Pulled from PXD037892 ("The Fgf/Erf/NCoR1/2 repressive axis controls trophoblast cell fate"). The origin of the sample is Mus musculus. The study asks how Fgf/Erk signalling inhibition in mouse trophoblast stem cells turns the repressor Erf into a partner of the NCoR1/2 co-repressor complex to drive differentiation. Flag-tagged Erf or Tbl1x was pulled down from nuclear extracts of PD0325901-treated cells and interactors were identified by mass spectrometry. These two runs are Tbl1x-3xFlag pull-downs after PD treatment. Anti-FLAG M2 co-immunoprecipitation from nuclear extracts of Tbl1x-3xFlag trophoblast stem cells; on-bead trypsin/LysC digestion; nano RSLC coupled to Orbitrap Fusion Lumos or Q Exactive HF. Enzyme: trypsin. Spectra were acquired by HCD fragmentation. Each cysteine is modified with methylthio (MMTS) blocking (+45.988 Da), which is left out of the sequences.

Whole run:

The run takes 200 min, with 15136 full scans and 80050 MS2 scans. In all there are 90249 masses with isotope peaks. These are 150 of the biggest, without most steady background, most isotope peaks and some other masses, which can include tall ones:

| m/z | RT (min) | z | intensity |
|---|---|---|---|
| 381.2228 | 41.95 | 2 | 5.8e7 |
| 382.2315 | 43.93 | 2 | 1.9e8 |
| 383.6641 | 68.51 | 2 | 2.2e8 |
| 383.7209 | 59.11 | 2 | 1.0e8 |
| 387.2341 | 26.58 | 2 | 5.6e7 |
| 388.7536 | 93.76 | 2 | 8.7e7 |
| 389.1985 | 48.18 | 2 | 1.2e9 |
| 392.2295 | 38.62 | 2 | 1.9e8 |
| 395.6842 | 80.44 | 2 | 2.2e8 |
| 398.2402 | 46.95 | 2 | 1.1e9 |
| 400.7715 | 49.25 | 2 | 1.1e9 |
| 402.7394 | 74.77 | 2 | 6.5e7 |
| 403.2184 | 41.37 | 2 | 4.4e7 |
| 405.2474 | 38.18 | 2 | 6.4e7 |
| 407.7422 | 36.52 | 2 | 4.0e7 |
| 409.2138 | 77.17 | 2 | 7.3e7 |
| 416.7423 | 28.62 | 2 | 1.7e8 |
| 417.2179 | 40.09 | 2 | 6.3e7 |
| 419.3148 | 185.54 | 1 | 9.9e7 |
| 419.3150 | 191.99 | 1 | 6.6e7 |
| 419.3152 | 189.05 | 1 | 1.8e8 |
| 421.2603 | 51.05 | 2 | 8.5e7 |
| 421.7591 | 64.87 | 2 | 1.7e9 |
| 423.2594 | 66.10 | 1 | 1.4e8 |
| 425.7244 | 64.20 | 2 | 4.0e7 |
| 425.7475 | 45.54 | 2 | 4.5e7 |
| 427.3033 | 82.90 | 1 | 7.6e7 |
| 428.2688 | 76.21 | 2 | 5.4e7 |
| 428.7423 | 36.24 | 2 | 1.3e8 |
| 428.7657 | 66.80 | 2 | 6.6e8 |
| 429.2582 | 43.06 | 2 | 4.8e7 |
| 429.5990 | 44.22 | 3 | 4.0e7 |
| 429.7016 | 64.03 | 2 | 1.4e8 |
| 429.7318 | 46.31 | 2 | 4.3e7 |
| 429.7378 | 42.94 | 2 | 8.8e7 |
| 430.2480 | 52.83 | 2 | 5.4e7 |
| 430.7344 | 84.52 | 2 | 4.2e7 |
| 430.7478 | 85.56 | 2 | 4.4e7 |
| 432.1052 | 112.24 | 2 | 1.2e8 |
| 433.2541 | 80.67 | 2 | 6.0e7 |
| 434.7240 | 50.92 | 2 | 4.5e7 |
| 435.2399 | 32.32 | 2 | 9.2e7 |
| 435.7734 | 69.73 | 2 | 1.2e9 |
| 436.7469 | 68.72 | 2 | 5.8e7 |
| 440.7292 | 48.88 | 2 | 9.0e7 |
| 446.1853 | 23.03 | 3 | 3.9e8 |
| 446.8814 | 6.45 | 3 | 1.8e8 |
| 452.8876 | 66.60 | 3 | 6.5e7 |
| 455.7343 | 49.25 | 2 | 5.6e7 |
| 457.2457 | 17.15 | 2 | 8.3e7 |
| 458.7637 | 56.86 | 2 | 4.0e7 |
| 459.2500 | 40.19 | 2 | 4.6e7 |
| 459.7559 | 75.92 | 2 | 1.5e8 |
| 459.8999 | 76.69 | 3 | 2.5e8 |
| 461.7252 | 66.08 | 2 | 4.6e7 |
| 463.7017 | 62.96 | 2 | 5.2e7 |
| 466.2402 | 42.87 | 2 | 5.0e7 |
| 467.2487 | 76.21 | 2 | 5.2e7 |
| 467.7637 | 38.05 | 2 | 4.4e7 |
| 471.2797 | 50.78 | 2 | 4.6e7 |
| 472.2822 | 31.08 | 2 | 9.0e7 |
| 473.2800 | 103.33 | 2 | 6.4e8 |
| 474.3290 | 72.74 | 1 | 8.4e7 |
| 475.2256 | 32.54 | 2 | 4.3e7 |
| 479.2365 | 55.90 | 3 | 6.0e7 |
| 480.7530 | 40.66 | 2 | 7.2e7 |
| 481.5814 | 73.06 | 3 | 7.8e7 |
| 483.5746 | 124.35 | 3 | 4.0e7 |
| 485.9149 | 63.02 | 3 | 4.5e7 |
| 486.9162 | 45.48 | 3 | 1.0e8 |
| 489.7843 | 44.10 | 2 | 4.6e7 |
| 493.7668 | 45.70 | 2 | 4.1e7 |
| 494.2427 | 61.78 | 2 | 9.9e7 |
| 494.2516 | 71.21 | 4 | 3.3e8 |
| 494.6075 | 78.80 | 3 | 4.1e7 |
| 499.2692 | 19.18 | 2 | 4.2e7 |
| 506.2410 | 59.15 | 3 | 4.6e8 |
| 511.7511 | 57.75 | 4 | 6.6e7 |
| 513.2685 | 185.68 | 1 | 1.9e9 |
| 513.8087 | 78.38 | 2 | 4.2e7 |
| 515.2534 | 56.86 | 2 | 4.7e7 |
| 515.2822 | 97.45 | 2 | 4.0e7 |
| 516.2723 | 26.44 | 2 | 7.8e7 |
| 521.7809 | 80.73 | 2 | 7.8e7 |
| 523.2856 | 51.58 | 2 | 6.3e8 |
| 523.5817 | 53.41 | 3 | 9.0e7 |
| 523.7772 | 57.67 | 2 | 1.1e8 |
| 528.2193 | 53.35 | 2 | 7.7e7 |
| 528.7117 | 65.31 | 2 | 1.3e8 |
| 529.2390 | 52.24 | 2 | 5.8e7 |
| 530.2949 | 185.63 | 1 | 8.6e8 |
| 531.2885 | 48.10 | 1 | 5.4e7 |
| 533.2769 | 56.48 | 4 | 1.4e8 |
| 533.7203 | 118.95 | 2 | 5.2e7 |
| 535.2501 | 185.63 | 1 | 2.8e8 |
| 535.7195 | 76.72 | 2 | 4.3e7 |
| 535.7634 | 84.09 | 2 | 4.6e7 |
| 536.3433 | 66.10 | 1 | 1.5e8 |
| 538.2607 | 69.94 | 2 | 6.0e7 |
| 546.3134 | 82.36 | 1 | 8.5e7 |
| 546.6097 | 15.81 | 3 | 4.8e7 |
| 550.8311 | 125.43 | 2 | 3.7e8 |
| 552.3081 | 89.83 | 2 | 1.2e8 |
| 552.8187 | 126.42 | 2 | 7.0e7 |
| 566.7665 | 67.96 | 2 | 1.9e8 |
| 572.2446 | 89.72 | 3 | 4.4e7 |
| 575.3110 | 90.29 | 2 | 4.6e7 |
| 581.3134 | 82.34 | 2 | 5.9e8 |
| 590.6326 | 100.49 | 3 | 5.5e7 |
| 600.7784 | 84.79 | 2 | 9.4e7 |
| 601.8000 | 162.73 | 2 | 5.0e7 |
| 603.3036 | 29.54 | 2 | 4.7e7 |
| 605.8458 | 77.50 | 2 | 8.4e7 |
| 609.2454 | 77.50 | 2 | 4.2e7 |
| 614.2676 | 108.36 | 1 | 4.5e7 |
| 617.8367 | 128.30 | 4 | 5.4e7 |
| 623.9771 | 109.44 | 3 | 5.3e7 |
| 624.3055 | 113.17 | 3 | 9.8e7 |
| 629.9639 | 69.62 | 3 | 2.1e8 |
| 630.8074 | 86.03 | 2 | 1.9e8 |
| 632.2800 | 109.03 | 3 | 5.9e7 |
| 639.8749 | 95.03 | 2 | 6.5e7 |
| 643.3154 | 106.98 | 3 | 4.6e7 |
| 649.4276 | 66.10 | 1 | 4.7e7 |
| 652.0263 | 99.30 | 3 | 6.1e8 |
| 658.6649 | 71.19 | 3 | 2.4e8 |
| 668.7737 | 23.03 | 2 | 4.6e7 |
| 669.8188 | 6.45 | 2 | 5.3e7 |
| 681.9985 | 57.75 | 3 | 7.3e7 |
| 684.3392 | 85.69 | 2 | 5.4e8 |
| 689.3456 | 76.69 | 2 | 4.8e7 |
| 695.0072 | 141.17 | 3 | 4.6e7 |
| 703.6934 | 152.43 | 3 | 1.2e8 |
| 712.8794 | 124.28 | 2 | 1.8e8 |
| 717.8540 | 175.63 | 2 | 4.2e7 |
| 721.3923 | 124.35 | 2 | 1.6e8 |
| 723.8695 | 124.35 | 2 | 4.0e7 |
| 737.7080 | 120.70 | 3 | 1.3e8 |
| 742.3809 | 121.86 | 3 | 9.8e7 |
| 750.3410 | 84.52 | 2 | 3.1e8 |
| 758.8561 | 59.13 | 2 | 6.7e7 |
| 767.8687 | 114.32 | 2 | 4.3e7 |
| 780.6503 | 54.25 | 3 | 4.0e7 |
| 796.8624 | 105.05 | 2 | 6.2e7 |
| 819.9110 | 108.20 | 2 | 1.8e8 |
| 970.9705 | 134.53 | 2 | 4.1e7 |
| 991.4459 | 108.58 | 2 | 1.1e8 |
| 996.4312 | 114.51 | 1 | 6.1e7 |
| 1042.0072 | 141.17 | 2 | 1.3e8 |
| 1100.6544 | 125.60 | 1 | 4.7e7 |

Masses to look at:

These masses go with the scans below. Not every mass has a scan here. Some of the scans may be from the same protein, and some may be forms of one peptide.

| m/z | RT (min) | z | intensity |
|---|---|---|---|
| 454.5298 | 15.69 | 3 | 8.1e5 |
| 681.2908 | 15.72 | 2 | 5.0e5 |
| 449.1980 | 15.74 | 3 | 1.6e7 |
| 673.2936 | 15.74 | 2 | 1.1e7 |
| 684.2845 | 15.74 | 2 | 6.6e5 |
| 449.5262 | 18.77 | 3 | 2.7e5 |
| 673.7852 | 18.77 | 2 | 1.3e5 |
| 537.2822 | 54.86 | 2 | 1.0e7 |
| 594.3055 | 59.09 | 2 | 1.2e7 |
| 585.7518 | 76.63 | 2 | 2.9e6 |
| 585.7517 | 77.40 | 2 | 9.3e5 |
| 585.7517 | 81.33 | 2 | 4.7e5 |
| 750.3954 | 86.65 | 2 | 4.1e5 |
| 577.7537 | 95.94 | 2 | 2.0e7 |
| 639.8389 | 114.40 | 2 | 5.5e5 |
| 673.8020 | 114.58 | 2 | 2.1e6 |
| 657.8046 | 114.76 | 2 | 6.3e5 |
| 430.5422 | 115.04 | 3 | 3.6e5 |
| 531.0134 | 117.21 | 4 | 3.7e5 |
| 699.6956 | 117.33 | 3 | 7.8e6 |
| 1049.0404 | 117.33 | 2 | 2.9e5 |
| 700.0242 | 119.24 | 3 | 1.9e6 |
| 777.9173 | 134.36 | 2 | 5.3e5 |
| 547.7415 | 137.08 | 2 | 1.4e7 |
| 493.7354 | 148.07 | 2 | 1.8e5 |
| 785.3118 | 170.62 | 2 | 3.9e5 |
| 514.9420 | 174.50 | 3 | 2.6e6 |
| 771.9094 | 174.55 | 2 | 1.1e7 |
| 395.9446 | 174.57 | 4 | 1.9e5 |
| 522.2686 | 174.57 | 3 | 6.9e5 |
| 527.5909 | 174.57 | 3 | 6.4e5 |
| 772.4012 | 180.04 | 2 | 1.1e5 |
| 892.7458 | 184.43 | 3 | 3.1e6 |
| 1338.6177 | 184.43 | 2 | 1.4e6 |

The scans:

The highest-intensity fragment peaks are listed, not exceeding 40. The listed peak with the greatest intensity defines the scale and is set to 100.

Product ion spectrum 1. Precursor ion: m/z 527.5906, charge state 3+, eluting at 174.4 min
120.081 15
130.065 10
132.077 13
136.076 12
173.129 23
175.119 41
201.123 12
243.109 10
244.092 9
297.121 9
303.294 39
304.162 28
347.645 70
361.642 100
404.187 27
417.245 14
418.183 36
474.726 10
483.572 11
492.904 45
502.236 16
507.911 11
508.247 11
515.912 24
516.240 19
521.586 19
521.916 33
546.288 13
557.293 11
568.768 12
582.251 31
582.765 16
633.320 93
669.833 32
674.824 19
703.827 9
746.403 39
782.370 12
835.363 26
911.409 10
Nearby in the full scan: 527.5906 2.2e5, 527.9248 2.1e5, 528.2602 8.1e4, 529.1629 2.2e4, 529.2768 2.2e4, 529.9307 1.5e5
Candidate sequences:
1) NQALQELISELER and a calcium ion in place of two protons (+37.947 Da), position not fixed by the fragments | 90%
Protein: E3 ubiquitin-protein ligase TRIM21 (Trim21, Q62191)
Fragment matches: 633.320 = y5+, 175.119 = y1+, 746.403 = y6+, 521.916 = prec-NH3+++, 669.833 = y11++, 304.162 = y2+, 835.363 = b7+, 521.586 = prec-H2O+++, 417.245 = y3+, 546.288 = y4+, 568.768 = y9-H2O++, 243.109 = b2+, 297.121 = b3-NH3+

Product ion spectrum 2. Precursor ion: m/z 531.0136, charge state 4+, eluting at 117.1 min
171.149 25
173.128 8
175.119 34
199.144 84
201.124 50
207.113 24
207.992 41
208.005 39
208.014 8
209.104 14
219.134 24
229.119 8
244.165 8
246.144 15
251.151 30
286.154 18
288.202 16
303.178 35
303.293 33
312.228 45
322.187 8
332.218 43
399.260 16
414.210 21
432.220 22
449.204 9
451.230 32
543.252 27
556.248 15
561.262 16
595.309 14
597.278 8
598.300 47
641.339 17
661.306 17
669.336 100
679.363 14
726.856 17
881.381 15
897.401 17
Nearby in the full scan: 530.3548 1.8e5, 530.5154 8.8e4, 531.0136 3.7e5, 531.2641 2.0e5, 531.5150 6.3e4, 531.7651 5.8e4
Candidate sequences:
1) IHAEFALQNSLLAQEEQR with an aluminium ion in place of three protons (+23.958 Da) (unlocalised) | 90%
Protein: E3 ubiquitin-protein ligase TRIM21 (Trim21, Q62191)
Fragment matches: 669.336 = b6+, 201.124 = internal SL, 598.300 = b5+, 303.178 = y2+, 175.119 = y1+, 451.230 = b4+, 251.151 = b2+, 432.220 = y3+, 414.210 = y3-H2O+, 286.154 = y2-NH3+, 726.856 = y12++, 661.306 = y11-H2O++, 641.339 = a6+, 897.401 = y7+, 209.104 = internal HA, 449.204 = y7++, 322.187 = b3+, 173.128 = internal SL-CO, 597.278 = y10-H2O++

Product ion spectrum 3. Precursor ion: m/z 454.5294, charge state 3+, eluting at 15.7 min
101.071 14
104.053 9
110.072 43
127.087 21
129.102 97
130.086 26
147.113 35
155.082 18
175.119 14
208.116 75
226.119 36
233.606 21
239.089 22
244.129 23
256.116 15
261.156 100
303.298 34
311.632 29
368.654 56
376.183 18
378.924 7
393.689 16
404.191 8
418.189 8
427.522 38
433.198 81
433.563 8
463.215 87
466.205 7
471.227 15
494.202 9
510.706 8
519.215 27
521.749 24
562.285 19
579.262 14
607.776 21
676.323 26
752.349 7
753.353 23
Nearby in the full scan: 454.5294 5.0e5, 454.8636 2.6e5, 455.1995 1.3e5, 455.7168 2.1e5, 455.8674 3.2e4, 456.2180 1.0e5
Candidate sequences:
1) M(ox)GDTHQNVSDNK | 99%
Protein: E3 ubiquitin-protein ligase TRIM21 (Trim21, Q62191)
Fragment matches: 261.156 = y2+, 129.102 = y1-H2O+, 463.215 = y4+, 433.198 = prec-CH4SO+++, 110.072 = immonium H, 147.113 = y1+, 130.086 = y1-NH3+, 676.323 = y6+, 521.749 = y9++, 244.129 = y2-NH3+, 607.776 = y11++, 562.285 = y5+, 376.183 = y3+, 393.689 = y7-H2O++, 471.227 = y8++, 579.262 = y10++, 101.071 = immonium Q, 104.053 = immonium M, 494.202 = b5-CH4SO+

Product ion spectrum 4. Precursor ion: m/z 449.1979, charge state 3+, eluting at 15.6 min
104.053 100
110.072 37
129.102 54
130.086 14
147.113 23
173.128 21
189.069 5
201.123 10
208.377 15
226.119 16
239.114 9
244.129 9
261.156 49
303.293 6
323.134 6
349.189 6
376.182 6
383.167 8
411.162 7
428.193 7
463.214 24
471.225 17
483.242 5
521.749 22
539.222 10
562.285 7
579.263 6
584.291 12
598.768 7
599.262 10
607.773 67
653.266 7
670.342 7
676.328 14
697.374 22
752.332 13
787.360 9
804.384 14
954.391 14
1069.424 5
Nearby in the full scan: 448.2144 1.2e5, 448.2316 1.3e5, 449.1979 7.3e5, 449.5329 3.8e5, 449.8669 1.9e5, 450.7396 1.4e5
Relative to scan 3, this peptide measures about 15.99 Da lighter. The peaks in common include scan 3's y3+, y4+, y5+, y6+, y8++, y9++, y10++ and y11++.
Candidate sequences:
1) MGDTHQNVSDNK | 99%
Protein: E3 ubiquitin-protein ligase TRIM21 (Trim21, Q62191)
Fragment matches: 104.053 = immonium M, 607.773 = y11++, 129.102 = y1-H2O+, 261.156 = y2+, 110.072 = immonium H, 463.214 = y4+, 147.113 = y1+, 521.749 = y9++, 471.225 = y8++, 676.328 = y6+, 804.384 = y7+, 130.086 = y1-NH3+, 599.262 = y11-NH3++, 239.114 = internal TH, 244.129 = y2-NH3+, 787.360 = y7-NH3+, 411.162 = internal GDTH, 598.768 = y11-H2O++, 562.285 = y5+, 376.182 = y3+, 579.263 = y10++, 189.069 = b2+

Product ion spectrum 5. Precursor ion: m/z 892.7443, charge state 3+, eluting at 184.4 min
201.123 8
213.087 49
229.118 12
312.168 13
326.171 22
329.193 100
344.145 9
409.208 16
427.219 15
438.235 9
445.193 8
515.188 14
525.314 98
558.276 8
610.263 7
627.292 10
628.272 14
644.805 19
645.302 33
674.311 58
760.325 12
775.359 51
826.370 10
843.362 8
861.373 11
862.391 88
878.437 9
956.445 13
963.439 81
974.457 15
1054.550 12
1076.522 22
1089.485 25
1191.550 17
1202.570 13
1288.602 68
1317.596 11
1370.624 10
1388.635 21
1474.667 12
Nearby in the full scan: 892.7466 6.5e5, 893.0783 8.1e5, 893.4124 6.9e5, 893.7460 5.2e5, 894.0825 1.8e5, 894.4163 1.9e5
Candidate sequences:
1) SGSWNLDTLDIDAPDLTSTCPVPGR | 99%
Protein: E3 ubiquitin-protein ligase TRIM21 (Trim21, Q62191)
Fragment matches: 329.193 = y3+, 525.314 = y5+, 862.391 = y8+, 963.439 = y9+, 1288.602 = y12+, 674.311 = y6+, 775.359 = y7+, 213.087 = internal PD, 645.302 = b6+, 1089.485 = b10+, 326.171 = internal PDL, 1076.522 = y10+, 1388.635 = b13+, 644.805 = y12++, 1191.550 = y11+, 427.219 = internal PDLT, 974.457 = b9+, 515.188 = b5-NH3+, 628.272 = b6-NH3+, 956.445 = b9-H2O+, 1202.570 = b11+, 312.168 = y3-NH3+, 760.325 = b7+, 229.118 = internal LD, 1474.667 = y14+, 1317.596 = b12+, 861.373 = b8+, 1370.624 = b13-H2O+, 627.292 = b6-H2O+, 344.145 = internal DID, 201.123 = internal LD-CO, 445.193 = internal DTLD, 843.362 = b8-H2O+

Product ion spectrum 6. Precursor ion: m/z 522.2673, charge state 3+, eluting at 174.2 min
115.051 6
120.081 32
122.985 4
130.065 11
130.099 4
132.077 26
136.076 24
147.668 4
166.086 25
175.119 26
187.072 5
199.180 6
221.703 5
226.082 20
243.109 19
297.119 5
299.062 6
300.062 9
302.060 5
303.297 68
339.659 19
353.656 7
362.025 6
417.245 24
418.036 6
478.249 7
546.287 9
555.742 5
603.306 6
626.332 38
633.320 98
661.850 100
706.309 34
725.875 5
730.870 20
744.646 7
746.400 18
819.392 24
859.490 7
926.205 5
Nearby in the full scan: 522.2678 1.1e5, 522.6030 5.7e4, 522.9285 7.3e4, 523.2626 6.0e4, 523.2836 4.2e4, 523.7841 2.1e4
Against scan 1, the neutral mass is about 15.97 Da lighter. The peaks in common include scan 1's b2+, y1+, y3+, y4+, y5+ and y6+. Moved by the same mass, divided by the ion's charge: that scan's b7+ to 819.392, y11++ to 661.850.
Candidate sequences:
1) NQALQELISELER and a sodium ion in place of a proton (+21.982 Da), position not fixed by the fragments | 90%
Protein: E3 ubiquitin-protein ligase TRIM21 (Trim21, Q62191)
Fragment matches: 661.850 = y11++, 633.320 = y5+, 626.332 = y10++, 706.309 = b6+, 175.119 = y1+, 417.245 = y3+, 819.392 = b7+, 226.082 = b2-NH3+, 243.109 = b2+, 746.400 = y6+, 546.287 = y4+, 859.490 = y7+, 725.875 = y12++, 297.119 = b3-NH3+

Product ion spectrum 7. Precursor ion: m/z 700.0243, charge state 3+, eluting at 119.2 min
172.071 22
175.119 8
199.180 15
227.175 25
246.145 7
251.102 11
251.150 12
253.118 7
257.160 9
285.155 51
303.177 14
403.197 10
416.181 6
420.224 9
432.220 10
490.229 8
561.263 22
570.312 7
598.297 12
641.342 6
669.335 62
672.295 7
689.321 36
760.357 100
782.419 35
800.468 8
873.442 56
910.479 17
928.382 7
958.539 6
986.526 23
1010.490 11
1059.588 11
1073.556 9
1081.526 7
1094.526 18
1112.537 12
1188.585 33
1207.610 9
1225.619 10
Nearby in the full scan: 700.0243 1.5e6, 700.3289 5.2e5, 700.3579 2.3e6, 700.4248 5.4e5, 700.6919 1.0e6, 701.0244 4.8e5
Compared with scan 2, the neutral mass is about 22.97 Da lighter. Recurring here: scan 2's b2+, b5+, b6+, y1+, y2+ and y3+.
Candidate sequences:
1) IHAEFALQN(deam)SLLAQEEQR | 99%
Protein: E3 ubiquitin-protein ligase TRIM21 (Trim21, Q62191)
Fragment matches: 760.357 = y6+, 669.335 = b6+, 873.442 = y7+, 689.321 = y5+, 782.419 = b7+, 1188.585 = y10+, 227.175 = internal LL, 986.526 = y8+, 561.263 = y4+, 1094.526 = b10-H2O+, 910.479 = b8+, 199.180 = internal LL-CO, 303.177 = y2+, 1112.537 = b10+, 598.297 = b5+, 251.150 = b2+, 432.220 = y3+, 1225.619 = b11+, 1207.610 = b11-H2O+, 1073.556 = y9+, 175.119 = y1+, 672.295 = y5-NH3+, 641.342 = a6+

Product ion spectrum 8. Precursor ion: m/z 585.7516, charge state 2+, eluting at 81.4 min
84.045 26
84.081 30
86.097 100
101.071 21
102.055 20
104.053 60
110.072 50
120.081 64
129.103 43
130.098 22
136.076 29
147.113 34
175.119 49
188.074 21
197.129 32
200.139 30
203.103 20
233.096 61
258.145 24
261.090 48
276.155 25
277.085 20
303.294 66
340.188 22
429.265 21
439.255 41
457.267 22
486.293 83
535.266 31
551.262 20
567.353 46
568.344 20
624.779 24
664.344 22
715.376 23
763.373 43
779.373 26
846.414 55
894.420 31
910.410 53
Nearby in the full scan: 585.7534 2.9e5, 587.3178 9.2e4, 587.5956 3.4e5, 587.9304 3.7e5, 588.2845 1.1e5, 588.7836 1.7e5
Candidate sequences:
1) MEMDLTM(ox)QR | 95%
Protein: E3 ubiquitin-protein ligase TRIM21 (Trim21, Q62191)
Fragment matches: 86.097 = immonium L/I, 233.096 = a2+, 104.053 = immonium M, 846.414 = y7-CH4SO+, 910.410 = y7+, 175.119 = y1+, 261.090 = b2+, 779.373 = y6+, 84.045 = immonium E-H2O, 715.376 = y6-CH4SO+, 664.344 = y5+, 101.071 = immonium Q, 102.055 = immonium E, 551.262 = y4+

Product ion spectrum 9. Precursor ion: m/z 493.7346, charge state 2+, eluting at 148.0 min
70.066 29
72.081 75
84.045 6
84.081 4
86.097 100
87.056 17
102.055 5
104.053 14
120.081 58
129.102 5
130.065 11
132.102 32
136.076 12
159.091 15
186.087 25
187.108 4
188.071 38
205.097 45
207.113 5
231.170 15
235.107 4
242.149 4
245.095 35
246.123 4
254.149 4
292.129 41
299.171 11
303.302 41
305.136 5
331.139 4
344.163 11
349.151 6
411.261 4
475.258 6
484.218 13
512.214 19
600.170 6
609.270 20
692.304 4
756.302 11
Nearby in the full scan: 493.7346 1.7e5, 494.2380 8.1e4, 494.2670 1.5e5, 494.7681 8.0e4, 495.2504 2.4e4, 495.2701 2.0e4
Candidate sequences:
1) FSNYPM(ox)VL | 98%
Protein: E3 ubiquitin-protein ligase TRIM21 (Trim21, Q62191)
Fragment matches: 86.097 = immonium L/I, 72.081 = immonium V, 120.081 = immonium F, 245.095 = internal PM(ox), 132.102 = y1+, 70.066 = immonium P, 609.270 = b5+, 512.214 = b4+, 87.056 = immonium N, 231.170 = y2+, 104.053 = immonium M, 484.218 = a4+, 136.076 = immonium Y, 344.163 = internal PM(ox)V, 756.302 = b6+, 349.151 = b3+, 475.258 = y4+, 207.113 = a2+, 235.107 = b2+, 331.139 = b3-H2O+, 411.261 = y4-CH4SO+, 692.304 = b6-CH4SO+

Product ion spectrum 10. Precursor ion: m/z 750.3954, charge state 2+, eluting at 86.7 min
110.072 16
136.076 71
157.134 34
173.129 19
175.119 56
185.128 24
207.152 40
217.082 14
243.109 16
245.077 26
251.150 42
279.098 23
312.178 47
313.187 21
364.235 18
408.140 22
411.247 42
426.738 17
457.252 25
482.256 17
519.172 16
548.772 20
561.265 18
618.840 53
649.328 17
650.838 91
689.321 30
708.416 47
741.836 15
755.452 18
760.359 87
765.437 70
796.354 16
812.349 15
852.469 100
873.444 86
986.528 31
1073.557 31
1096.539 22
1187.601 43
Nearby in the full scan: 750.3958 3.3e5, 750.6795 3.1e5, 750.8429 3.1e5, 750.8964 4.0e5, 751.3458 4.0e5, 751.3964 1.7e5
Against scan 7, this peptide measures about 598.27 Da lighter. The peaks in common include that scan's y1+, y4+, y5+, y6+, y7+, y8+ and y9+.
Candidate sequences:
1) ALQNSLLAQEEQR | 99%
Protein: E3 ubiquitin-protein ligase TRIM21 (Trim21, Q62191)
Fragment matches: 760.359 = y6+, 873.444 = y7+, 175.119 = y1+, 1187.601 = y10+, 157.134 = a2+, 1073.557 = y9+, 986.528 = y8+, 689.321 = y5+, 185.128 = b2+, 313.187 = b3+, 561.265 = y4+, 649.328 = y11-H2O++

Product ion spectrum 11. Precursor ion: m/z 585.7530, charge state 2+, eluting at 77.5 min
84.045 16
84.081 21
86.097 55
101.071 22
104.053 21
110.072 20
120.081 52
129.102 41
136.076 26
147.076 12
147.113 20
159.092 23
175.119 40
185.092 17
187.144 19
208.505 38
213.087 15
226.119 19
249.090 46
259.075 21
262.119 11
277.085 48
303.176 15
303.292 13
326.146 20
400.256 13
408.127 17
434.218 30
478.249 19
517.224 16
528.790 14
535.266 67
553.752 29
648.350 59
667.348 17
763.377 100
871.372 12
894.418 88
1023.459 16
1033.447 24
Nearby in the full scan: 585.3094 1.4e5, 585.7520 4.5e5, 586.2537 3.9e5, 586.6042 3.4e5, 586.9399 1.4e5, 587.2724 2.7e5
Candidate sequences:
1) M(ox)EMDLTMQR | 99%
Protein: E3 ubiquitin-protein ligase TRIM21 (Trim21, Q62191)
Fragment matches: 763.377 = y6+, 894.418 = y7+, 535.266 = y4+, 648.350 = y5+, 86.097 = immonium L/I, 277.085 = b2+, 249.090 = a2+, 175.119 = y1+, 434.218 = y3+, 553.752 = prec-CH4SO++, 101.071 = immonium Q, 104.053 = immonium M, 259.075 = b2-H2O+, 408.127 = b3+, 1023.459 = y8+, 84.045 = immonium E-H2O, 303.176 = y2+, 213.087 = b2-CH4SO+

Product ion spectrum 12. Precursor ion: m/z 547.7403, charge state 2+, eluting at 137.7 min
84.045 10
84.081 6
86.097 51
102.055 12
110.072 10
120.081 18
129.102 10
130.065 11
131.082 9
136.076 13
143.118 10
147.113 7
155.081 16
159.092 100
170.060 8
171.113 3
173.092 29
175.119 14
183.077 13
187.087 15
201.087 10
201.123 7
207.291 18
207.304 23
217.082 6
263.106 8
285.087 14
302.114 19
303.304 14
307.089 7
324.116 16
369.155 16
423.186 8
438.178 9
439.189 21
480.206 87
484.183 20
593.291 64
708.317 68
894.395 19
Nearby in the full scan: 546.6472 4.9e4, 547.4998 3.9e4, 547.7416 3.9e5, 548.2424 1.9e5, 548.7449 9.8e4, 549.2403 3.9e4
Candidate sequences:
1) EAWDLGVCR | 99%
Protein: E3 ubiquitin-protein ligase TRIM21 (Trim21, Q62191)
Fragment matches: 159.092 = immonium W, 480.206 = y4+, 708.317 = y6+, 593.291 = y5+, 86.097 = immonium L/I, 173.092 = a2+, 439.189 = y7-NH3++, 484.183 = b4-H2O+, 894.395 = y7+, 302.114 = internal WD, 369.155 = b3-H2O+, 324.116 = y2+, 175.119 = y1+, 183.077 = b2-H2O+, 102.055 = a1+, 143.118 = internal LG-CO, 84.045 = immonium E-H2O, 201.087 = b2+, 423.186 = y3+, 307.089 = y2-NH3+, 171.113 = internal LG

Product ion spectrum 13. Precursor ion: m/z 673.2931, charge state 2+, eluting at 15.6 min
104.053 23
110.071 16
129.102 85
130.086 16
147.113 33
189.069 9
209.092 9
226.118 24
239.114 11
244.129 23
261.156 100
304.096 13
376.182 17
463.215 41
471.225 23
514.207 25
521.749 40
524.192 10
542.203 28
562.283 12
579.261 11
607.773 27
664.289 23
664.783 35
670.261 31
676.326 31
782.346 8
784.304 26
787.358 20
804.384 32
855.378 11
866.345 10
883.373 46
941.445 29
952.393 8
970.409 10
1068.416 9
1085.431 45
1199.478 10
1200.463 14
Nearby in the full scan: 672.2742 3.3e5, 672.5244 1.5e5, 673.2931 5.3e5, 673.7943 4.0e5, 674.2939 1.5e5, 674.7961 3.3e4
The same neutral mass as scan 4, in a different charge state and at about the same time. The peaks in common include that scan's y4+, y5+, y6+, y7+, y8++, y9++, y10++ and y11++.
Candidate sequences:
1) MGDTHQNVSDNK | 99%
Protein: E3 ubiquitin-protein ligase TRIM21 (Trim21, Q62191)
Fragment matches: 261.156 = y2+, 129.102 = y1-H2O+, 883.373 = b8+, 1085.431 = b10+, 463.215 = y4+, 521.749 = y9++, 664.783 = prec-NH3++, 147.113 = y1+, 804.384 = y7+, 676.326 = y6+, 670.261 = b6+, 941.445 = y8+, 542.203 = b5+, 607.773 = y11++, 784.304 = b7+, 514.207 = a5+, 244.129 = y2-NH3+, 104.053 = immonium M, 471.225 = y8++, 664.289 = prec-H2O++, 787.358 = y7-NH3+, 376.182 = y3+, 110.071 = immonium H, 130.086 = y1-NH3+, 304.096 = b3+, 562.283 = y5+, 579.261 = y10++, 855.378 = a8+, 239.114 = internal TH, 524.192 = b5-H2O+, 1199.478 = b11+, 970.409 = b9+, 866.345 = b8-NH3+, 189.069 = b2+, 952.393 = b9-H2O+

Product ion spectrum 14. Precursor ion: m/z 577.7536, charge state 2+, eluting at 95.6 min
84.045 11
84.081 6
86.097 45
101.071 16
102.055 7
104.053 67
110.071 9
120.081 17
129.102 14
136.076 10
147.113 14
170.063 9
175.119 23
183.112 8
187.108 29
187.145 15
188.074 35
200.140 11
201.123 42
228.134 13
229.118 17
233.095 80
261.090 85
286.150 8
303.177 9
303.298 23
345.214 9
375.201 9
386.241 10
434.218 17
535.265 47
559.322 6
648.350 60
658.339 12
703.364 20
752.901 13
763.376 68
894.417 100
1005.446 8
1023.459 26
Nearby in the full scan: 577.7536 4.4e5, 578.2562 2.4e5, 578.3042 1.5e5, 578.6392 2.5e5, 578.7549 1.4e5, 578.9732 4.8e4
Compared with scan 8, this peptide measures about 16.00 Da lighter. The peaks in common include scan 8's b2+ and y1+. Moved by the same mass: scan 8's y4+ to 535.265, y5+ to 648.350, y6+ to 763.376, y7+ to 894.417.
Candidate sequences:
1) MEMDLTMQR | 99%
Protein: E3 ubiquitin-protein ligase TRIM21 (Trim21, Q62191)
Fragment matches: 894.417 = y7+, 261.090 = b2+, 233.095 = a2+, 763.376 = y6+, 104.053 = immonium M, 648.350 = y5+, 535.265 = y4+, 86.097 = immonium L/I, 201.123 = internal DL-CO, 1023.459 = y8+, 175.119 = y1+, 229.118 = internal DL, 434.218 = y3+, 101.071 = immonium Q, 84.045 = immonium E-H2O, 303.177 = y2+, 286.150 = y2-NH3+, 1005.446 = y8-H2O+, 102.055 = immonium E

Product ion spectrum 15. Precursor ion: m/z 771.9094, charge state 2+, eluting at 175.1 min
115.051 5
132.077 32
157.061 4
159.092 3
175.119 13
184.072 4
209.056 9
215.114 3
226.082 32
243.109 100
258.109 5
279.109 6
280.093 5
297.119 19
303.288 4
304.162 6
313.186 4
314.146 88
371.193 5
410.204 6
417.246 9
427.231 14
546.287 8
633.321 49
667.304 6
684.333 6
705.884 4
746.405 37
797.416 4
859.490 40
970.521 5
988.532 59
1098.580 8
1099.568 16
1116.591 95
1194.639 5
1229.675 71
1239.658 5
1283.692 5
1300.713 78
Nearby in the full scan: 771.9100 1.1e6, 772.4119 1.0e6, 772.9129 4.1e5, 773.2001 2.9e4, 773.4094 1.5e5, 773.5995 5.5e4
Against scan 6, this peptide measures about 21.98 Da lighter. Recurring here: that scan's b2+, y1+, y3+, y4+, y5+, y6+ and y7+. Moved by the same mass: scan 6's b6+ to 684.333, b7+ to 797.416.
Candidate sequences:
1) NQALQELISELER | 99%
Protein: E3 ubiquitin-protein ligase TRIM21 (Trim21, Q62191)
Fragment matches: 243.109 = b2+, 1116.591 = y9+, 314.146 = b3+, 1300.713 = y11+, 1229.675 = y10+, 988.532 = y8+, 633.321 = y5+, 859.490 = y7+, 746.405 = y6+, 226.082 = b2-NH3+, 297.119 = b3-NH3+, 1099.568 = y9-NH3+, 427.231 = b4+, 175.119 = y1+, 417.246 = y3+, 1098.580 = y9-H2O+, 546.287 = y4+, 304.162 = y2+, 684.333 = b6+, 410.204 = b4-NH3+, 667.304 = b6-NH3+, 1283.692 = y11-NH3+, 1239.658 = b11+, 970.521 = y8-H2O+, 371.193 = internal LQE, 258.109 = internal QE, 313.186 = internal QAL, 797.416 = b7+, 705.884 = y12-H2O++, 215.114 = a2+

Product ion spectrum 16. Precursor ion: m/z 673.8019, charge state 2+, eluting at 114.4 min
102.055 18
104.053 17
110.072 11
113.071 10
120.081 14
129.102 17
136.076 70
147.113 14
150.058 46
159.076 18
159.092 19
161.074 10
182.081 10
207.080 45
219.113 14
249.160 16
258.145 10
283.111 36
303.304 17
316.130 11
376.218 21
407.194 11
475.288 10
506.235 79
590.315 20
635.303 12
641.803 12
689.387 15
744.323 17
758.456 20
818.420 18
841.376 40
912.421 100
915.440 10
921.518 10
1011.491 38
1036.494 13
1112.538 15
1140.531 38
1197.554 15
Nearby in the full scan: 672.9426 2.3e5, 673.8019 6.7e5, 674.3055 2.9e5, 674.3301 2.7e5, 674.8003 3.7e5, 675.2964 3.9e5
Candidate sequences:
1) M(ox)YW(diox)EVDVTQK | 90%
Protein: E3 ubiquitin-protein ligase TRIM21 (Trim21, Q62191)
Fragment matches: 136.076 = immonium Y, 283.111 = a2+, 376.218 = y3+, 590.315 = y5+, 159.092 = immonium W, 818.420 = y7+, 102.055 = immonium E, 104.053 = immonium M, 129.102 = y1-H2O+, 689.387 = y6+, 147.113 = y1+, 1036.494 = y8+, 641.803 = prec-CH4SO++, 258.145 = y2-NH3+, 475.288 = y4+

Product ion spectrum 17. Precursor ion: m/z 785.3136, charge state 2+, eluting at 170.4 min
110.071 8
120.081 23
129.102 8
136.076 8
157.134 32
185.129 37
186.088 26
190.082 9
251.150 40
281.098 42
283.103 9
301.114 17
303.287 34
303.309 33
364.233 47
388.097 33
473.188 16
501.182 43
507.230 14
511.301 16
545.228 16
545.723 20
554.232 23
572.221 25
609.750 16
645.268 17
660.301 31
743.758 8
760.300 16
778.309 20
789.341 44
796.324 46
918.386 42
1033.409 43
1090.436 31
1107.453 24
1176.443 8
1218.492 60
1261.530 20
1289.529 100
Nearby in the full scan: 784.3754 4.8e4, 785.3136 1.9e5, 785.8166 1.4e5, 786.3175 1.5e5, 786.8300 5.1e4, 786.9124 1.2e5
Candidate sequences:
1) LHLFCEEDGQALC | 99%
Protein: E3 ubiquitin-protein ligase TRIM21 (Trim21, Q62191)
Fragment matches: 1289.529 = b11+, 1218.492 = b10+, 364.233 = b3+, 789.341 = b6+, 1033.409 = b8+, 281.098 = y2+, 918.386 = b7+, 251.150 = b2+, 185.129 = internal AL, 157.134 = internal AL-CO, 660.301 = b5+, 1090.436 = b9+, 186.088 = internal GQ, 120.081 = immonium F, 545.723 = b9++, 1261.530 = a11+, 645.268 = b11++, 301.114 = internal DGQ, 609.750 = b10++, 511.301 = b4+, 110.071 = immonium H

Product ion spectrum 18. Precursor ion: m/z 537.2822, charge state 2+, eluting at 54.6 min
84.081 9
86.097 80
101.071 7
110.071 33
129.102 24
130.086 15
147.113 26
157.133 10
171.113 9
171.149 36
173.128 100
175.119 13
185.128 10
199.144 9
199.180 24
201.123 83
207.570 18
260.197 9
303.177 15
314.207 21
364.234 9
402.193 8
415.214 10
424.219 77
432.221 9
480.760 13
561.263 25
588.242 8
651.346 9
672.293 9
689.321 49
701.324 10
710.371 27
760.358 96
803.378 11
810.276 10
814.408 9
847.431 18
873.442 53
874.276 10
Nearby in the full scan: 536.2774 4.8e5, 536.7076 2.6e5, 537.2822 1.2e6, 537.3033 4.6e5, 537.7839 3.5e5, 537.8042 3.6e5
Compared with scan 10, this peptide measures about 426.23 Da lighter. Shared peaks include scan 10's y1+, y4+, y5+, y6+ and y7+.
Candidate sequences:
1) SLLAQEEQR | 99%
Protein: E3 ubiquitin-protein ligase TRIM21 (Trim21, Q62191)
Fragment matches: 173.128 = a2+, 760.358 = y6+, 201.123 = b2+, 86.097 = immonium L/I, 873.442 = y7+, 689.321 = y5+, 561.263 = y4+, 314.207 = b3+, 303.177 = y2+, 175.119 = y1+, 185.128 = internal LA, 157.133 = internal LA-CO, 432.221 = y3+, 672.293 = y5-NH3+, 101.071 = immonium Q

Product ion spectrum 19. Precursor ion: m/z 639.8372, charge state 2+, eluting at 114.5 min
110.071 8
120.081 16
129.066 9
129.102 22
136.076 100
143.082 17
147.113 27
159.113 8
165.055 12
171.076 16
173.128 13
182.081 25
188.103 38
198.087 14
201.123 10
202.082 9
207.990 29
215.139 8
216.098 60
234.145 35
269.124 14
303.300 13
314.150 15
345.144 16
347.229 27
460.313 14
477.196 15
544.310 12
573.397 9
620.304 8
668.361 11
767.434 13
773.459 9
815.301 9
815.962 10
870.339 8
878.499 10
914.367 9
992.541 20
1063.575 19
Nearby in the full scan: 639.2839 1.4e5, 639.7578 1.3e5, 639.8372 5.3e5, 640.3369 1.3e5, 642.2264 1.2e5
Candidate sequences:
1) NTANSW(diox)LIISK | 90%
Protein: E3 ubiquitin-protein ligase TRIM21 (Trim21, Q62191)
Fragment matches: 216.098 = b2+, 188.103 = a2+, 234.145 = y2+, 147.113 = y1+, 347.229 = y3+, 129.102 = y1-H2O+, 992.541 = y8+, 1063.575 = y9+, 198.087 = b2-H2O+, 460.313 = y4+, 269.124 = b3-H2O+, 173.128 = internal IS-CO, 878.499 = y7+, 201.123 = internal IS, 773.459 = y6-H2O+, 202.082 = internal NS, 573.397 = y5+

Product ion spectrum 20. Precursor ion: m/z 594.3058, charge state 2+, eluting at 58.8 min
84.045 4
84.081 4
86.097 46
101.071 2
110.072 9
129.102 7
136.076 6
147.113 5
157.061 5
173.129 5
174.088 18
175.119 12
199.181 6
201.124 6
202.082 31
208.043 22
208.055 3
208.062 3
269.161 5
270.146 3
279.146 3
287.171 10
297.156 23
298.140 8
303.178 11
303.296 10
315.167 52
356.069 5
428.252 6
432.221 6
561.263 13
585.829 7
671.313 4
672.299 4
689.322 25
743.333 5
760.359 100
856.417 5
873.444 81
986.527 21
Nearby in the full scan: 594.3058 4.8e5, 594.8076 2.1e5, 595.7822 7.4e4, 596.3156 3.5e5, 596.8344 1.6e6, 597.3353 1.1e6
Relative to scan 18, the neutral mass is about 114.05 Da heavier. The peaks in common include that scan's y1+, y2+, y3+, y4+, y5+, y6+ and y7+. Shifted by that mass: scan 18's b2+ to 315.167 (b3+ here), b3+ to 428.252 (b4+ here).
Candidate sequences:
1) NSLLAQEEQR | 99%
Protein: E3 ubiquitin-protein ligase TRIM21 (Trim21, Q62191)
Fragment matches: 760.359 = y6+, 873.444 = y7+, 315.167 = b3+, 86.097 = immonium L/I, 202.082 = b2+, 689.322 = y5+, 297.156 = b3-H2O+, 986.527 = y8+, 174.088 = a2+, 561.263 = y4+, 175.119 = y1+, 303.178 = y2+, 287.171 = a3+, 298.140 = b3-NH3+, 201.124 = internal SL, 432.221 = y3+, 428.252 = b4+, 743.333 = y6-NH3+, 173.129 = internal SL-CO, 856.417 = y7-NH3+, 672.299 = y5-NH3+, 671.313 = y5-H2O+, 84.045 = immonium E-H2O, 101.071 = immonium Q

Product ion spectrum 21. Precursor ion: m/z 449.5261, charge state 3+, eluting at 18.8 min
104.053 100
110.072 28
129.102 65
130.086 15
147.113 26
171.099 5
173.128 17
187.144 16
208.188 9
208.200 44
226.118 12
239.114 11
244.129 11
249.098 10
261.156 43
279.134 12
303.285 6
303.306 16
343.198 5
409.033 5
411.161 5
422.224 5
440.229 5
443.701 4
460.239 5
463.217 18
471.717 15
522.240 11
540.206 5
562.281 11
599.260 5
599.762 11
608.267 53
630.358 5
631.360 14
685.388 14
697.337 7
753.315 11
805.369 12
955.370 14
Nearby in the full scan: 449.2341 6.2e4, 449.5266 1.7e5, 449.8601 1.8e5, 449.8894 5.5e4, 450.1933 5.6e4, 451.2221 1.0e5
Compared with scan 4, the neutral mass is about 0.98 Da heavier. Recurring here: that scan's y1+, y2+, y4+ and y5+. Moved by the same mass, divided by the ion's charge: that scan's y7+ to 805.369, y8++ to 471.717, y9++ to 522.240, y11++ to 608.267.
Candidate sequences:
1) MGDTHQN(deam)VSDNK | 70%
2) MGDTHQ(deam)NVSDNK | 25%
Protein: E3 ubiquitin-protein ligase TRIM21 (Trim21, Q62191)
Fragment matches, assuming the first: 104.053 = immonium M, 129.102 = y1-H2O+, 608.267 = y11++, 261.156 = y2+, 110.072 = immonium H, 147.113 = y1+, 463.217 = y4+, 471.717 = y8++, 130.086 = y1-NH3+, 805.369 = y7+, 562.281 = y5+, 522.240 = y9++, 244.129 = y2-NH3+, 239.114 = internal TH, 411.161 = internal GDTH, 599.260 = y11-H2O++

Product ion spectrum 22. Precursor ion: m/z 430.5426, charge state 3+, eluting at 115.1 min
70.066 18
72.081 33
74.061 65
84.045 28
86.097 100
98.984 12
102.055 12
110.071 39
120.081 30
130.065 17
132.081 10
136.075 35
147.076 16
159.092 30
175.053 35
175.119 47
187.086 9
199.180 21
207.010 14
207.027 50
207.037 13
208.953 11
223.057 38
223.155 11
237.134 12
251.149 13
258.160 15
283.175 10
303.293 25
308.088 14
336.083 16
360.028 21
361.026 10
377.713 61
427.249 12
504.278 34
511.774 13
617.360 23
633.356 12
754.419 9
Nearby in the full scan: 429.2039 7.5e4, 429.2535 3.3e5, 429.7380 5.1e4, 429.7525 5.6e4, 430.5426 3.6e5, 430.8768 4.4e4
Candidate sequences:
1) TCWVHITLDR | 99%
Protein: E3 ubiquitin-protein ligase TRIM21 (Trim21, Q62191)
Fragment matches: 86.097 = immonium L/I, 74.061 = a1+, 377.713 = y6++, 175.119 = y1+, 110.071 = immonium H, 223.057 = a2+, 504.278 = y4+, 72.081 = immonium V, 159.092 = immonium W, 617.360 = y5+, 336.083 = internal CW, 308.088 = internal CW-CO, 251.149 = internal HI, 511.774 = y8-NH3++, 427.249 = y7++, 237.134 = internal VH, 223.155 = internal HI-CO, 754.419 = y6+

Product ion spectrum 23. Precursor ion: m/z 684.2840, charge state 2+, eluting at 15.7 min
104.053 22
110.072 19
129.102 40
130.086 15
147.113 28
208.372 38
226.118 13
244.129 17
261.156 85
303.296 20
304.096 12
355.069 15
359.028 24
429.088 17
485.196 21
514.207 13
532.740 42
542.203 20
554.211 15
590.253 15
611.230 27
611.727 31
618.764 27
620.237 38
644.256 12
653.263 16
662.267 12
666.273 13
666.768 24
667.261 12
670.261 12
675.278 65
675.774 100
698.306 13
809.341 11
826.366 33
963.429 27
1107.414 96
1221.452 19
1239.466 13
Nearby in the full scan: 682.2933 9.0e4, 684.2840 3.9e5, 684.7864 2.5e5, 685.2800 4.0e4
Compared with scan 4, the neutral mass is about 21.98 Da heavier. The peaks in common include scan 4's y1+ and y2+. Moved by the same mass, divided by the ion's charge: scan 4's y4+ to 485.196, y6+ to 698.306, y7+ to 826.366, y9++ to 532.740, y10++ to 590.253.
Candidate sequences:
1) MGDTHQNVSDNK plus a sodium ion in place of a proton (+21.982 Da), site not determined | 90%
Protein: E3 ubiquitin-protein ligase TRIM21 (Trim21, Q62191)
Fragment matches: 675.774 = prec-NH3++, 1107.414 = b10+, 261.156 = y2+, 675.278 = prec-H2O++, 532.740 = y9++, 129.102 = y1-H2O+, 826.366 = y7+, 611.727 = b11++ isotope, 147.113 = y1+, 611.230 = b11++, 963.429 = y8+, 618.764 = y11++, 104.053 = immonium M, 485.196 = y4+, 542.203 = b5+, 110.072 = immonium H, 1221.452 = b11+, 244.129 = y2-NH3+, 130.086 = y1-NH3+, 590.253 = y10++, 554.211 = b10++, 698.306 = y6+, 514.207 = a5+, 304.096 = b3+, 670.261 = b6+, 809.341 = y7-NH3+

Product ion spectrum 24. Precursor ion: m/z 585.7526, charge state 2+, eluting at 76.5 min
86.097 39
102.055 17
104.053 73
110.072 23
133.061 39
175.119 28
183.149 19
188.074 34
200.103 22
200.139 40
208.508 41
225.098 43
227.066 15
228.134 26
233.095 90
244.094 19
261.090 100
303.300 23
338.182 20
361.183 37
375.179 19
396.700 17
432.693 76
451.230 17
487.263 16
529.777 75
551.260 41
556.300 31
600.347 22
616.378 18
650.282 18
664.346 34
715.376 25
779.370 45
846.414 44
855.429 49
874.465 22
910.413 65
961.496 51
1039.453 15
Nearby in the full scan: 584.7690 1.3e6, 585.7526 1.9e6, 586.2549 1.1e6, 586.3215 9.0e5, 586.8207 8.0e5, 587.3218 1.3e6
Same precursor as scan 8, but 5 min earlier. Recurring here: that scan's b2+, y1+, y4+, y5+, y6+ and y7+.
Candidate sequences:
1) MEMDLTM(ox)QR | 99%
Protein: E3 ubiquitin-protein ligase TRIM21 (Trim21, Q62191)
Fragment matches: 261.090 = b2+, 233.095 = a2+, 104.053 = immonium M, 910.413 = y7+, 779.370 = y6+, 846.414 = y7-CH4SO+, 551.260 = y4+, 86.097 = immonium L/I, 664.346 = y5+, 175.119 = y1+, 715.376 = y6-CH4SO+, 600.347 = y5-CH4SO+, 102.055 = immonium E, 487.263 = y4-CH4SO+, 1039.453 = y8+

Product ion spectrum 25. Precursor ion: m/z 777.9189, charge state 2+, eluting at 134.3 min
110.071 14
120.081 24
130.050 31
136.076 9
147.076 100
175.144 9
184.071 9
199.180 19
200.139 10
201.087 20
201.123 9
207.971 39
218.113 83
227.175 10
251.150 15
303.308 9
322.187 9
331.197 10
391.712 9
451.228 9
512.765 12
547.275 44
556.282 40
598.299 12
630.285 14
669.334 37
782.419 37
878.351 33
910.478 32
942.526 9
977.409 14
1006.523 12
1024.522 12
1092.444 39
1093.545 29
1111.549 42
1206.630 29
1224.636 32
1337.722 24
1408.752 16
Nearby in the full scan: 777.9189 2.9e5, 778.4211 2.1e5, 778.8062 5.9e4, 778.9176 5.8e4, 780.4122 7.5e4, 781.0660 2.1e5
Relative to scan 7, the neutral mass is about 543.23 Da lighter. Recurring here: scan 7's b2+, b5+, b6+, b7+ and b8+.
Candidate sequences:
1) IHAEFALQNSLLAQ | 99%
Protein: E3 ubiquitin-protein ligase TRIM21 (Trim21, Q62191)
Fragment matches: 147.076 = y1+, 218.113 = y2+, 547.275 = b10-H2O++, 1111.549 = b10+, 556.282 = b10++, 669.334 = b6+, 782.419 = b7+, 910.478 = b8+, 1224.636 = b11+, 130.050 = y1-NH3+, 1093.545 = b10-H2O+, 1206.630 = b11-H2O+, 120.081 = immonium F, 1337.722 = b12+, 201.087 = y2-NH3+, 199.180 = internal LL-CO, 1408.752 = b13+, 251.150 = b2+, 110.071 = immonium H, 512.765 = b9++, 1024.522 = b9+, 598.299 = b5+, 227.175 = internal LL, 331.197 = y3+, 451.228 = b4+, 201.123 = internal SL, 322.187 = b3+, 391.712 = b7++

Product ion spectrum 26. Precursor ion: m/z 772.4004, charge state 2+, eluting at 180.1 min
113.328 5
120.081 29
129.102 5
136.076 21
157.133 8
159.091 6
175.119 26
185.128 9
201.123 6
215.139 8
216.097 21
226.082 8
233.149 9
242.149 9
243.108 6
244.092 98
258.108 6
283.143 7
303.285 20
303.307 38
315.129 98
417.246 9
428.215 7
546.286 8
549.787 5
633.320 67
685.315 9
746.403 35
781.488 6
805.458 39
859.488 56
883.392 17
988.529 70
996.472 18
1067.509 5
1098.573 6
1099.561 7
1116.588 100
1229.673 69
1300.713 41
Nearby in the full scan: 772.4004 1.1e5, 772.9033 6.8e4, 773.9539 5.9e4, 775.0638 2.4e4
Compared with scan 15, the neutral mass is about 0.98 Da heavier. The peaks in common include scan 15's y4+, y5+, y6+, y7+, y8+, y9+, y10+ and y11+. Moved by the same mass: scan 15's b2+ to 244.092, b3+ to 315.129, b4+ to 428.215, b6+ to 685.315.
Candidate sequences:
1) N(deam)QALQELISELER | 80%
2) NQ(deam)ALQELISELER | 20%
Protein: E3 ubiquitin-protein ligase TRIM21 (Trim21, Q62191)
Fragment matches, assuming the first: 1116.588 = y9+, 315.129 = b3+, 244.092 = b2+, 988.529 = y8+, 1229.673 = y10+, 633.320 = y5+, 859.488 = y7+, 1300.713 = y11+, 746.403 = y6+, 175.119 = y1+, 216.097 = a2+, 417.246 = y3+, 685.315 = b6+, 185.128 = internal AL, 242.149 = internal LQ, 226.082 = b2-H2O+, 157.133 = internal AL-CO, 546.286 = y4+, 1099.561 = y9-NH3+, 428.215 = b4+, 201.123 = internal IS, 258.108 = internal QE, 1098.573 = y9-H2O+, 549.787 = y9-H2O++

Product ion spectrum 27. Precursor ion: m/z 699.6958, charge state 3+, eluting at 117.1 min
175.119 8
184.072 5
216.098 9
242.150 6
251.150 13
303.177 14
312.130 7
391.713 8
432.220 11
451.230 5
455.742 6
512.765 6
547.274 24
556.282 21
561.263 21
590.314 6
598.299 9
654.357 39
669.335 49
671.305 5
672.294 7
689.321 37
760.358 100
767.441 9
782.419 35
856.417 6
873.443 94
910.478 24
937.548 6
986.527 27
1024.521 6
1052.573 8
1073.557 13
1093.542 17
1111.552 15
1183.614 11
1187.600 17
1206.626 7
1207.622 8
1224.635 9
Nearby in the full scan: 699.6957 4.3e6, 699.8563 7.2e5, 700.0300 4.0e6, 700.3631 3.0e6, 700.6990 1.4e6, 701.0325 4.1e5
Against scan 7, this peptide measures about 0.99 Da lighter. The peaks in common include that scan's y2+, y3+, y4+, y5+, y6+, y7+, y8+ and y9+. Moved by the same mass: scan 7's b10+ to 1111.552, b11+ to 1224.635, y10+ to 1187.600.
Candidate sequences:
1) IHAEFALQNSLLAQEEQR | 99%
Protein: E3 ubiquitin-protein ligase TRIM21 (Trim21, Q62191)
Fragment matches: 760.358 = y6+, 873.443 = y7+, 669.335 = b6+, 689.321 = y5+, 782.419 = b7+, 986.527 = y8+, 547.274 = b10-H2O++, 910.478 = b8+, 556.282 = b10++, 561.263 = y4+, 1187.600 = y10+, 1093.542 = b10-H2O+, 1111.552 = b10+, 303.177 = y2+, 1073.557 = y9+, 251.150 = b2+, 432.220 = y3+, 598.299 = b5+, 1224.635 = b11+, 391.713 = b7++, 175.119 = y1+, 1207.622 = b11-H2O+ isotope, 1206.626 = b11-H2O+, 672.294 = y5-NH3+, 1024.521 = b9+, 856.417 = y7-NH3+, 242.150 = internal LQ, 512.765 = b9++, 455.742 = b8++, 451.230 = b4+, 671.305 = y5-H2O+

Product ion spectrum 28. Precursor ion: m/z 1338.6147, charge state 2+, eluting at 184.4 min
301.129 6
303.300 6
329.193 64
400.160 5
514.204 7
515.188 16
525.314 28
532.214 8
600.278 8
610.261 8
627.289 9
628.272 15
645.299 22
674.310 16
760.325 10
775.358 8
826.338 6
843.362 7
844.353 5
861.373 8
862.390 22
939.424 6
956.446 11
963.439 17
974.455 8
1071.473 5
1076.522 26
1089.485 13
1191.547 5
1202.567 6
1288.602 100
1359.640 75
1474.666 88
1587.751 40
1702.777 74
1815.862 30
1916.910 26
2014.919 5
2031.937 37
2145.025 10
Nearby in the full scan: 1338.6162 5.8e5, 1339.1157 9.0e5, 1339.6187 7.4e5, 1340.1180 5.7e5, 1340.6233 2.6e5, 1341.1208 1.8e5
Same neutral mass as scan 5, at another charge and at about the same time. Shared peaks include that scan's y6+, y7+, y8+, y9+, y10+, y11+, y12+ and y14+.
Candidate sequences:
1) SGSWNLDTLDIDAPDLTSTCPVPGR | 99%
Protein: E3 ubiquitin-protein ligase TRIM21 (Trim21, Q62191)
Fragment matches: 1288.602 = y12+, 1474.666 = y14+, 1359.640 = y13+, 1702.777 = y16+, 329.193 = y3+, 1587.751 = y15+, 2031.937 = y19+, 1815.862 = y17+, 525.314 = y5+, 1916.910 = y18+, 1076.522 = y10+, 645.299 = b6+, 862.390 = y8+, 963.439 = y9+, 674.310 = y6+, 515.188 = b5-NH3+, 628.272 = b6-NH3+, 1089.485 = b10+, 956.446 = b9-H2O+, 2145.025 = y20+, 760.325 = b7+, 627.289 = b6-H2O+, 974.455 = b9+, 532.214 = b5+, 861.373 = b8+, 775.358 = y7+, 843.362 = b8-H2O+, 514.204 = b5-H2O+, 1202.567 = b11+, 301.129 = internal WN, 844.353 = b8-NH3+, 2014.919 = y19-NH3+, 1071.473 = b10-H2O+, 400.160 = b4-H2O+, 1191.547 = y11+

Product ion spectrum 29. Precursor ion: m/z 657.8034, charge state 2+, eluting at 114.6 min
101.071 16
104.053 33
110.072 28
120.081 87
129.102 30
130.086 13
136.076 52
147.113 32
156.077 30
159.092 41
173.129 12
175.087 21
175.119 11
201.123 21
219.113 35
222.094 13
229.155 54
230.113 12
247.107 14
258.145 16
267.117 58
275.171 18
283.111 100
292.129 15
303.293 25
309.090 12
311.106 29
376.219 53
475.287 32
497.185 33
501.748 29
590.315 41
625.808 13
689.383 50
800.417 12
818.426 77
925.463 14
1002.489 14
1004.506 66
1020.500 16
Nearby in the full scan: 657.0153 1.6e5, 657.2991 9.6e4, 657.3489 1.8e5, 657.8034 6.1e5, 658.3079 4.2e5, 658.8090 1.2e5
Against scan 16, the neutral mass is about 32.00 Da lighter. The peaks in common include that scan's y1+, y3+, y4+, y5+, y6+ and y7+. Moved by the same mass: that scan's y8+ to 1004.506.
Candidate sequences:
1) M(ox)YWEVDVTQK | 99%
Protein: E3 ubiquitin-protein ligase TRIM21 (Trim21, Q62191)
Fragment matches: 283.111 = a2+, 818.426 = y7+, 1004.506 = y8+, 376.219 = y3+, 136.076 = immonium Y, 689.383 = y6+, 590.315 = y5+, 159.092 = immonium W, 104.053 = immonium M, 497.185 = b3+, 475.287 = y4+, 147.113 = y1+, 129.102 = y1-H2O+, 311.106 = b2+, 201.123 = internal VT, 275.171 = y2+, 101.071 = immonium Q, 258.145 = y2-NH3+, 247.107 = b2-CH4SO+, 625.808 = prec-CH4SO++, 130.086 = y1-NH3+, 230.113 = internal TQ, 173.129 = internal VT-CO, 800.417 = y7-H2O+

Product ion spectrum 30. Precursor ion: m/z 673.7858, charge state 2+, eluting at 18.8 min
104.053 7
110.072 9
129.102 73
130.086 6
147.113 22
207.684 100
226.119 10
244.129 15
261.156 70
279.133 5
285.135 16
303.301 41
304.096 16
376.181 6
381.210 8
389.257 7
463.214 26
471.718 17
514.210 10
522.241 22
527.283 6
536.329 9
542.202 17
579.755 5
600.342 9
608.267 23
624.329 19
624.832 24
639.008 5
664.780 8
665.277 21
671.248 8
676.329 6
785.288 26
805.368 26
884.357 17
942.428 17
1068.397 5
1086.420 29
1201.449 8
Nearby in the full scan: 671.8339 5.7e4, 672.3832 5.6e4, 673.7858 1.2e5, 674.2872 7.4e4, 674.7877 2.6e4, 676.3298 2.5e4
Relative to scan 4, this peptide measures about 0.99 Da heavier. The peaks in common include that scan's y1+, y2+, y3+, y4+ and y6+. Moved by the same mass, divided by the ion's charge: that scan's y7+ to 805.368, y8++ to 471.718, y9++ to 522.241, y10++ to 579.755, y11++ to 608.267.
Candidate sequences:
1) MGDTHQ(deam)NVSDNK | 98%
Protein: E3 ubiquitin-protein ligase TRIM21 (Trim21, Q62191)
Fragment matches: 129.102 = y1-H2O+, 261.156 = y2+, 1086.420 = b10+, 785.288 = b7+, 463.214 = y4+, 805.368 = y7+, 608.267 = y11++, 522.241 = y9++, 147.113 = y1+, 665.277 = prec-NH3++, 471.718 = y8++, 542.202 = b5+, 942.428 = y8+, 884.357 = b8+, 304.096 = b3+, 244.129 = y2-NH3+, 514.210 = a5+, 110.072 = immonium H, 664.780 = prec-H2O++, 671.248 = b6+, 104.053 = immonium M, 376.181 = y3+, 130.086 = y1-NH3+, 676.329 = y6+, 579.755 = y10++, 1068.397 = b10-H2O+

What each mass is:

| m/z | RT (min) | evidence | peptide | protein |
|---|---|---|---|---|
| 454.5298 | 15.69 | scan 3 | M(ox)GDTHQNVSDNK | Trim21 |
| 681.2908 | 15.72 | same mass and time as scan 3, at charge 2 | M(ox)GDTHQNVSDNK | Trim21 |
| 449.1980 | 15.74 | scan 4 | MGDTHQNVSDNK | Trim21 |
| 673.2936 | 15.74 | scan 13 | MGDTHQNVSDNK | Trim21 |
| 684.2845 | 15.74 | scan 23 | MGDTHQNVSDNK + a sodium ion in place of a proton (+21.982 Da) (site open) | Trim21 |
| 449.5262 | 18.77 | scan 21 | MGDTHQN(deam)VSDNK (site uncertain) | Trim21 |
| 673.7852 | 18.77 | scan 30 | MGDTHQ(deam)NVSDNK | Trim21 |
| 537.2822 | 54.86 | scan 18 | SLLAQEEQR | Trim21 |
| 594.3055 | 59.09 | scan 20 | NSLLAQEEQR | Trim21 |
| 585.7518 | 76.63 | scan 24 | MEMDLTM(ox)QR | Trim21 |
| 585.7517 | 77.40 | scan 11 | M(ox)EMDLTMQR | Trim21 |
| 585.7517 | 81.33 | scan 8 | MEMDLTM(ox)QR | Trim21 |
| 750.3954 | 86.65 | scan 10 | ALQNSLLAQEEQR | Trim21 |
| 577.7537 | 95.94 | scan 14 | MEMDLTMQR | Trim21 |
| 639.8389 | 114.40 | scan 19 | NTANSW(diox)LIISK | Trim21 |
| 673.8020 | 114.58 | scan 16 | M(ox)YW(diox)EVDVTQK | Trim21 |
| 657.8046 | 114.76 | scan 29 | M(ox)YWEVDVTQK | Trim21 |
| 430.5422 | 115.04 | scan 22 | TCWVHITLDR | Trim21 |
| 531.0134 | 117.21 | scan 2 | IHAEFALQNSLLAQEEQR, carrying an aluminium ion in place of three protons (+23.958 Da) at an undetermined site | Trim21 |
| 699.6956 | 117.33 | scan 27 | IHAEFALQNSLLAQEEQR | Trim21 |
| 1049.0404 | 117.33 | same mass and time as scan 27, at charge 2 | IHAEFALQNSLLAQEEQR | Trim21 |
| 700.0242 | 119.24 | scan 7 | IHAEFALQN(deam)SLLAQEEQR | Trim21 |
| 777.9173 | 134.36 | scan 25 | IHAEFALQNSLLAQ | Trim21 |
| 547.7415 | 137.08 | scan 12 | EAWDLGVCR | Trim21 |
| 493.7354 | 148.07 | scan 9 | FSNYPM(ox)VL | Trim21 |
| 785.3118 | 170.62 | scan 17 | LHLFCEEDGQALC | Trim21 |
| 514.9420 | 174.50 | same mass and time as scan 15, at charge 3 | NQALQELISELER | Trim21 |
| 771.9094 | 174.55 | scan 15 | NQALQELISELER | Trim21 |
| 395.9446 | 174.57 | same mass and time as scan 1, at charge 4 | NQALQELISELER plus a calcium ion in place of two protons (+37.947 Da), site not determined | Trim21 |
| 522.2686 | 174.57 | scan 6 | NQALQELISELER with a sodium ion in place of a proton (+21.982 Da) (unlocalised) | Trim21 |
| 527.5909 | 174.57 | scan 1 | NQALQELISELER with a calcium ion in place of two protons (+37.947 Da); the site is not settled | Trim21 |
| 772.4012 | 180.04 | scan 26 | N(deam)QALQELISELER (site uncertain) | Trim21 |
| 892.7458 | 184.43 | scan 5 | SGSWNLDTLDIDAPDLTSTCPVPGR | Trim21 |
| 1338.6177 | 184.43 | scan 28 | SGSWNLDTLDIDAPDLTSTCPVPGR | Trim21 |

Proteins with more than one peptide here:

- Scans 1, 2, 3, 4, 5, 6, 7, 8, 9, 10, 11, 12, 13, 14, 15, 16, 17, 18, 19, 20, 21, 22, 23, 24, 25, 26, 27, 28, 29 and 30: 15 peptides of E3 ubiquitin-protein ligase TRIM21 (Trim21, Q62191). These scans cover residues 103-115, 160-168, 182-199, 226-238, 258-282, 288-308, 315-326, 329-336 and 346-364 of its 470 residues.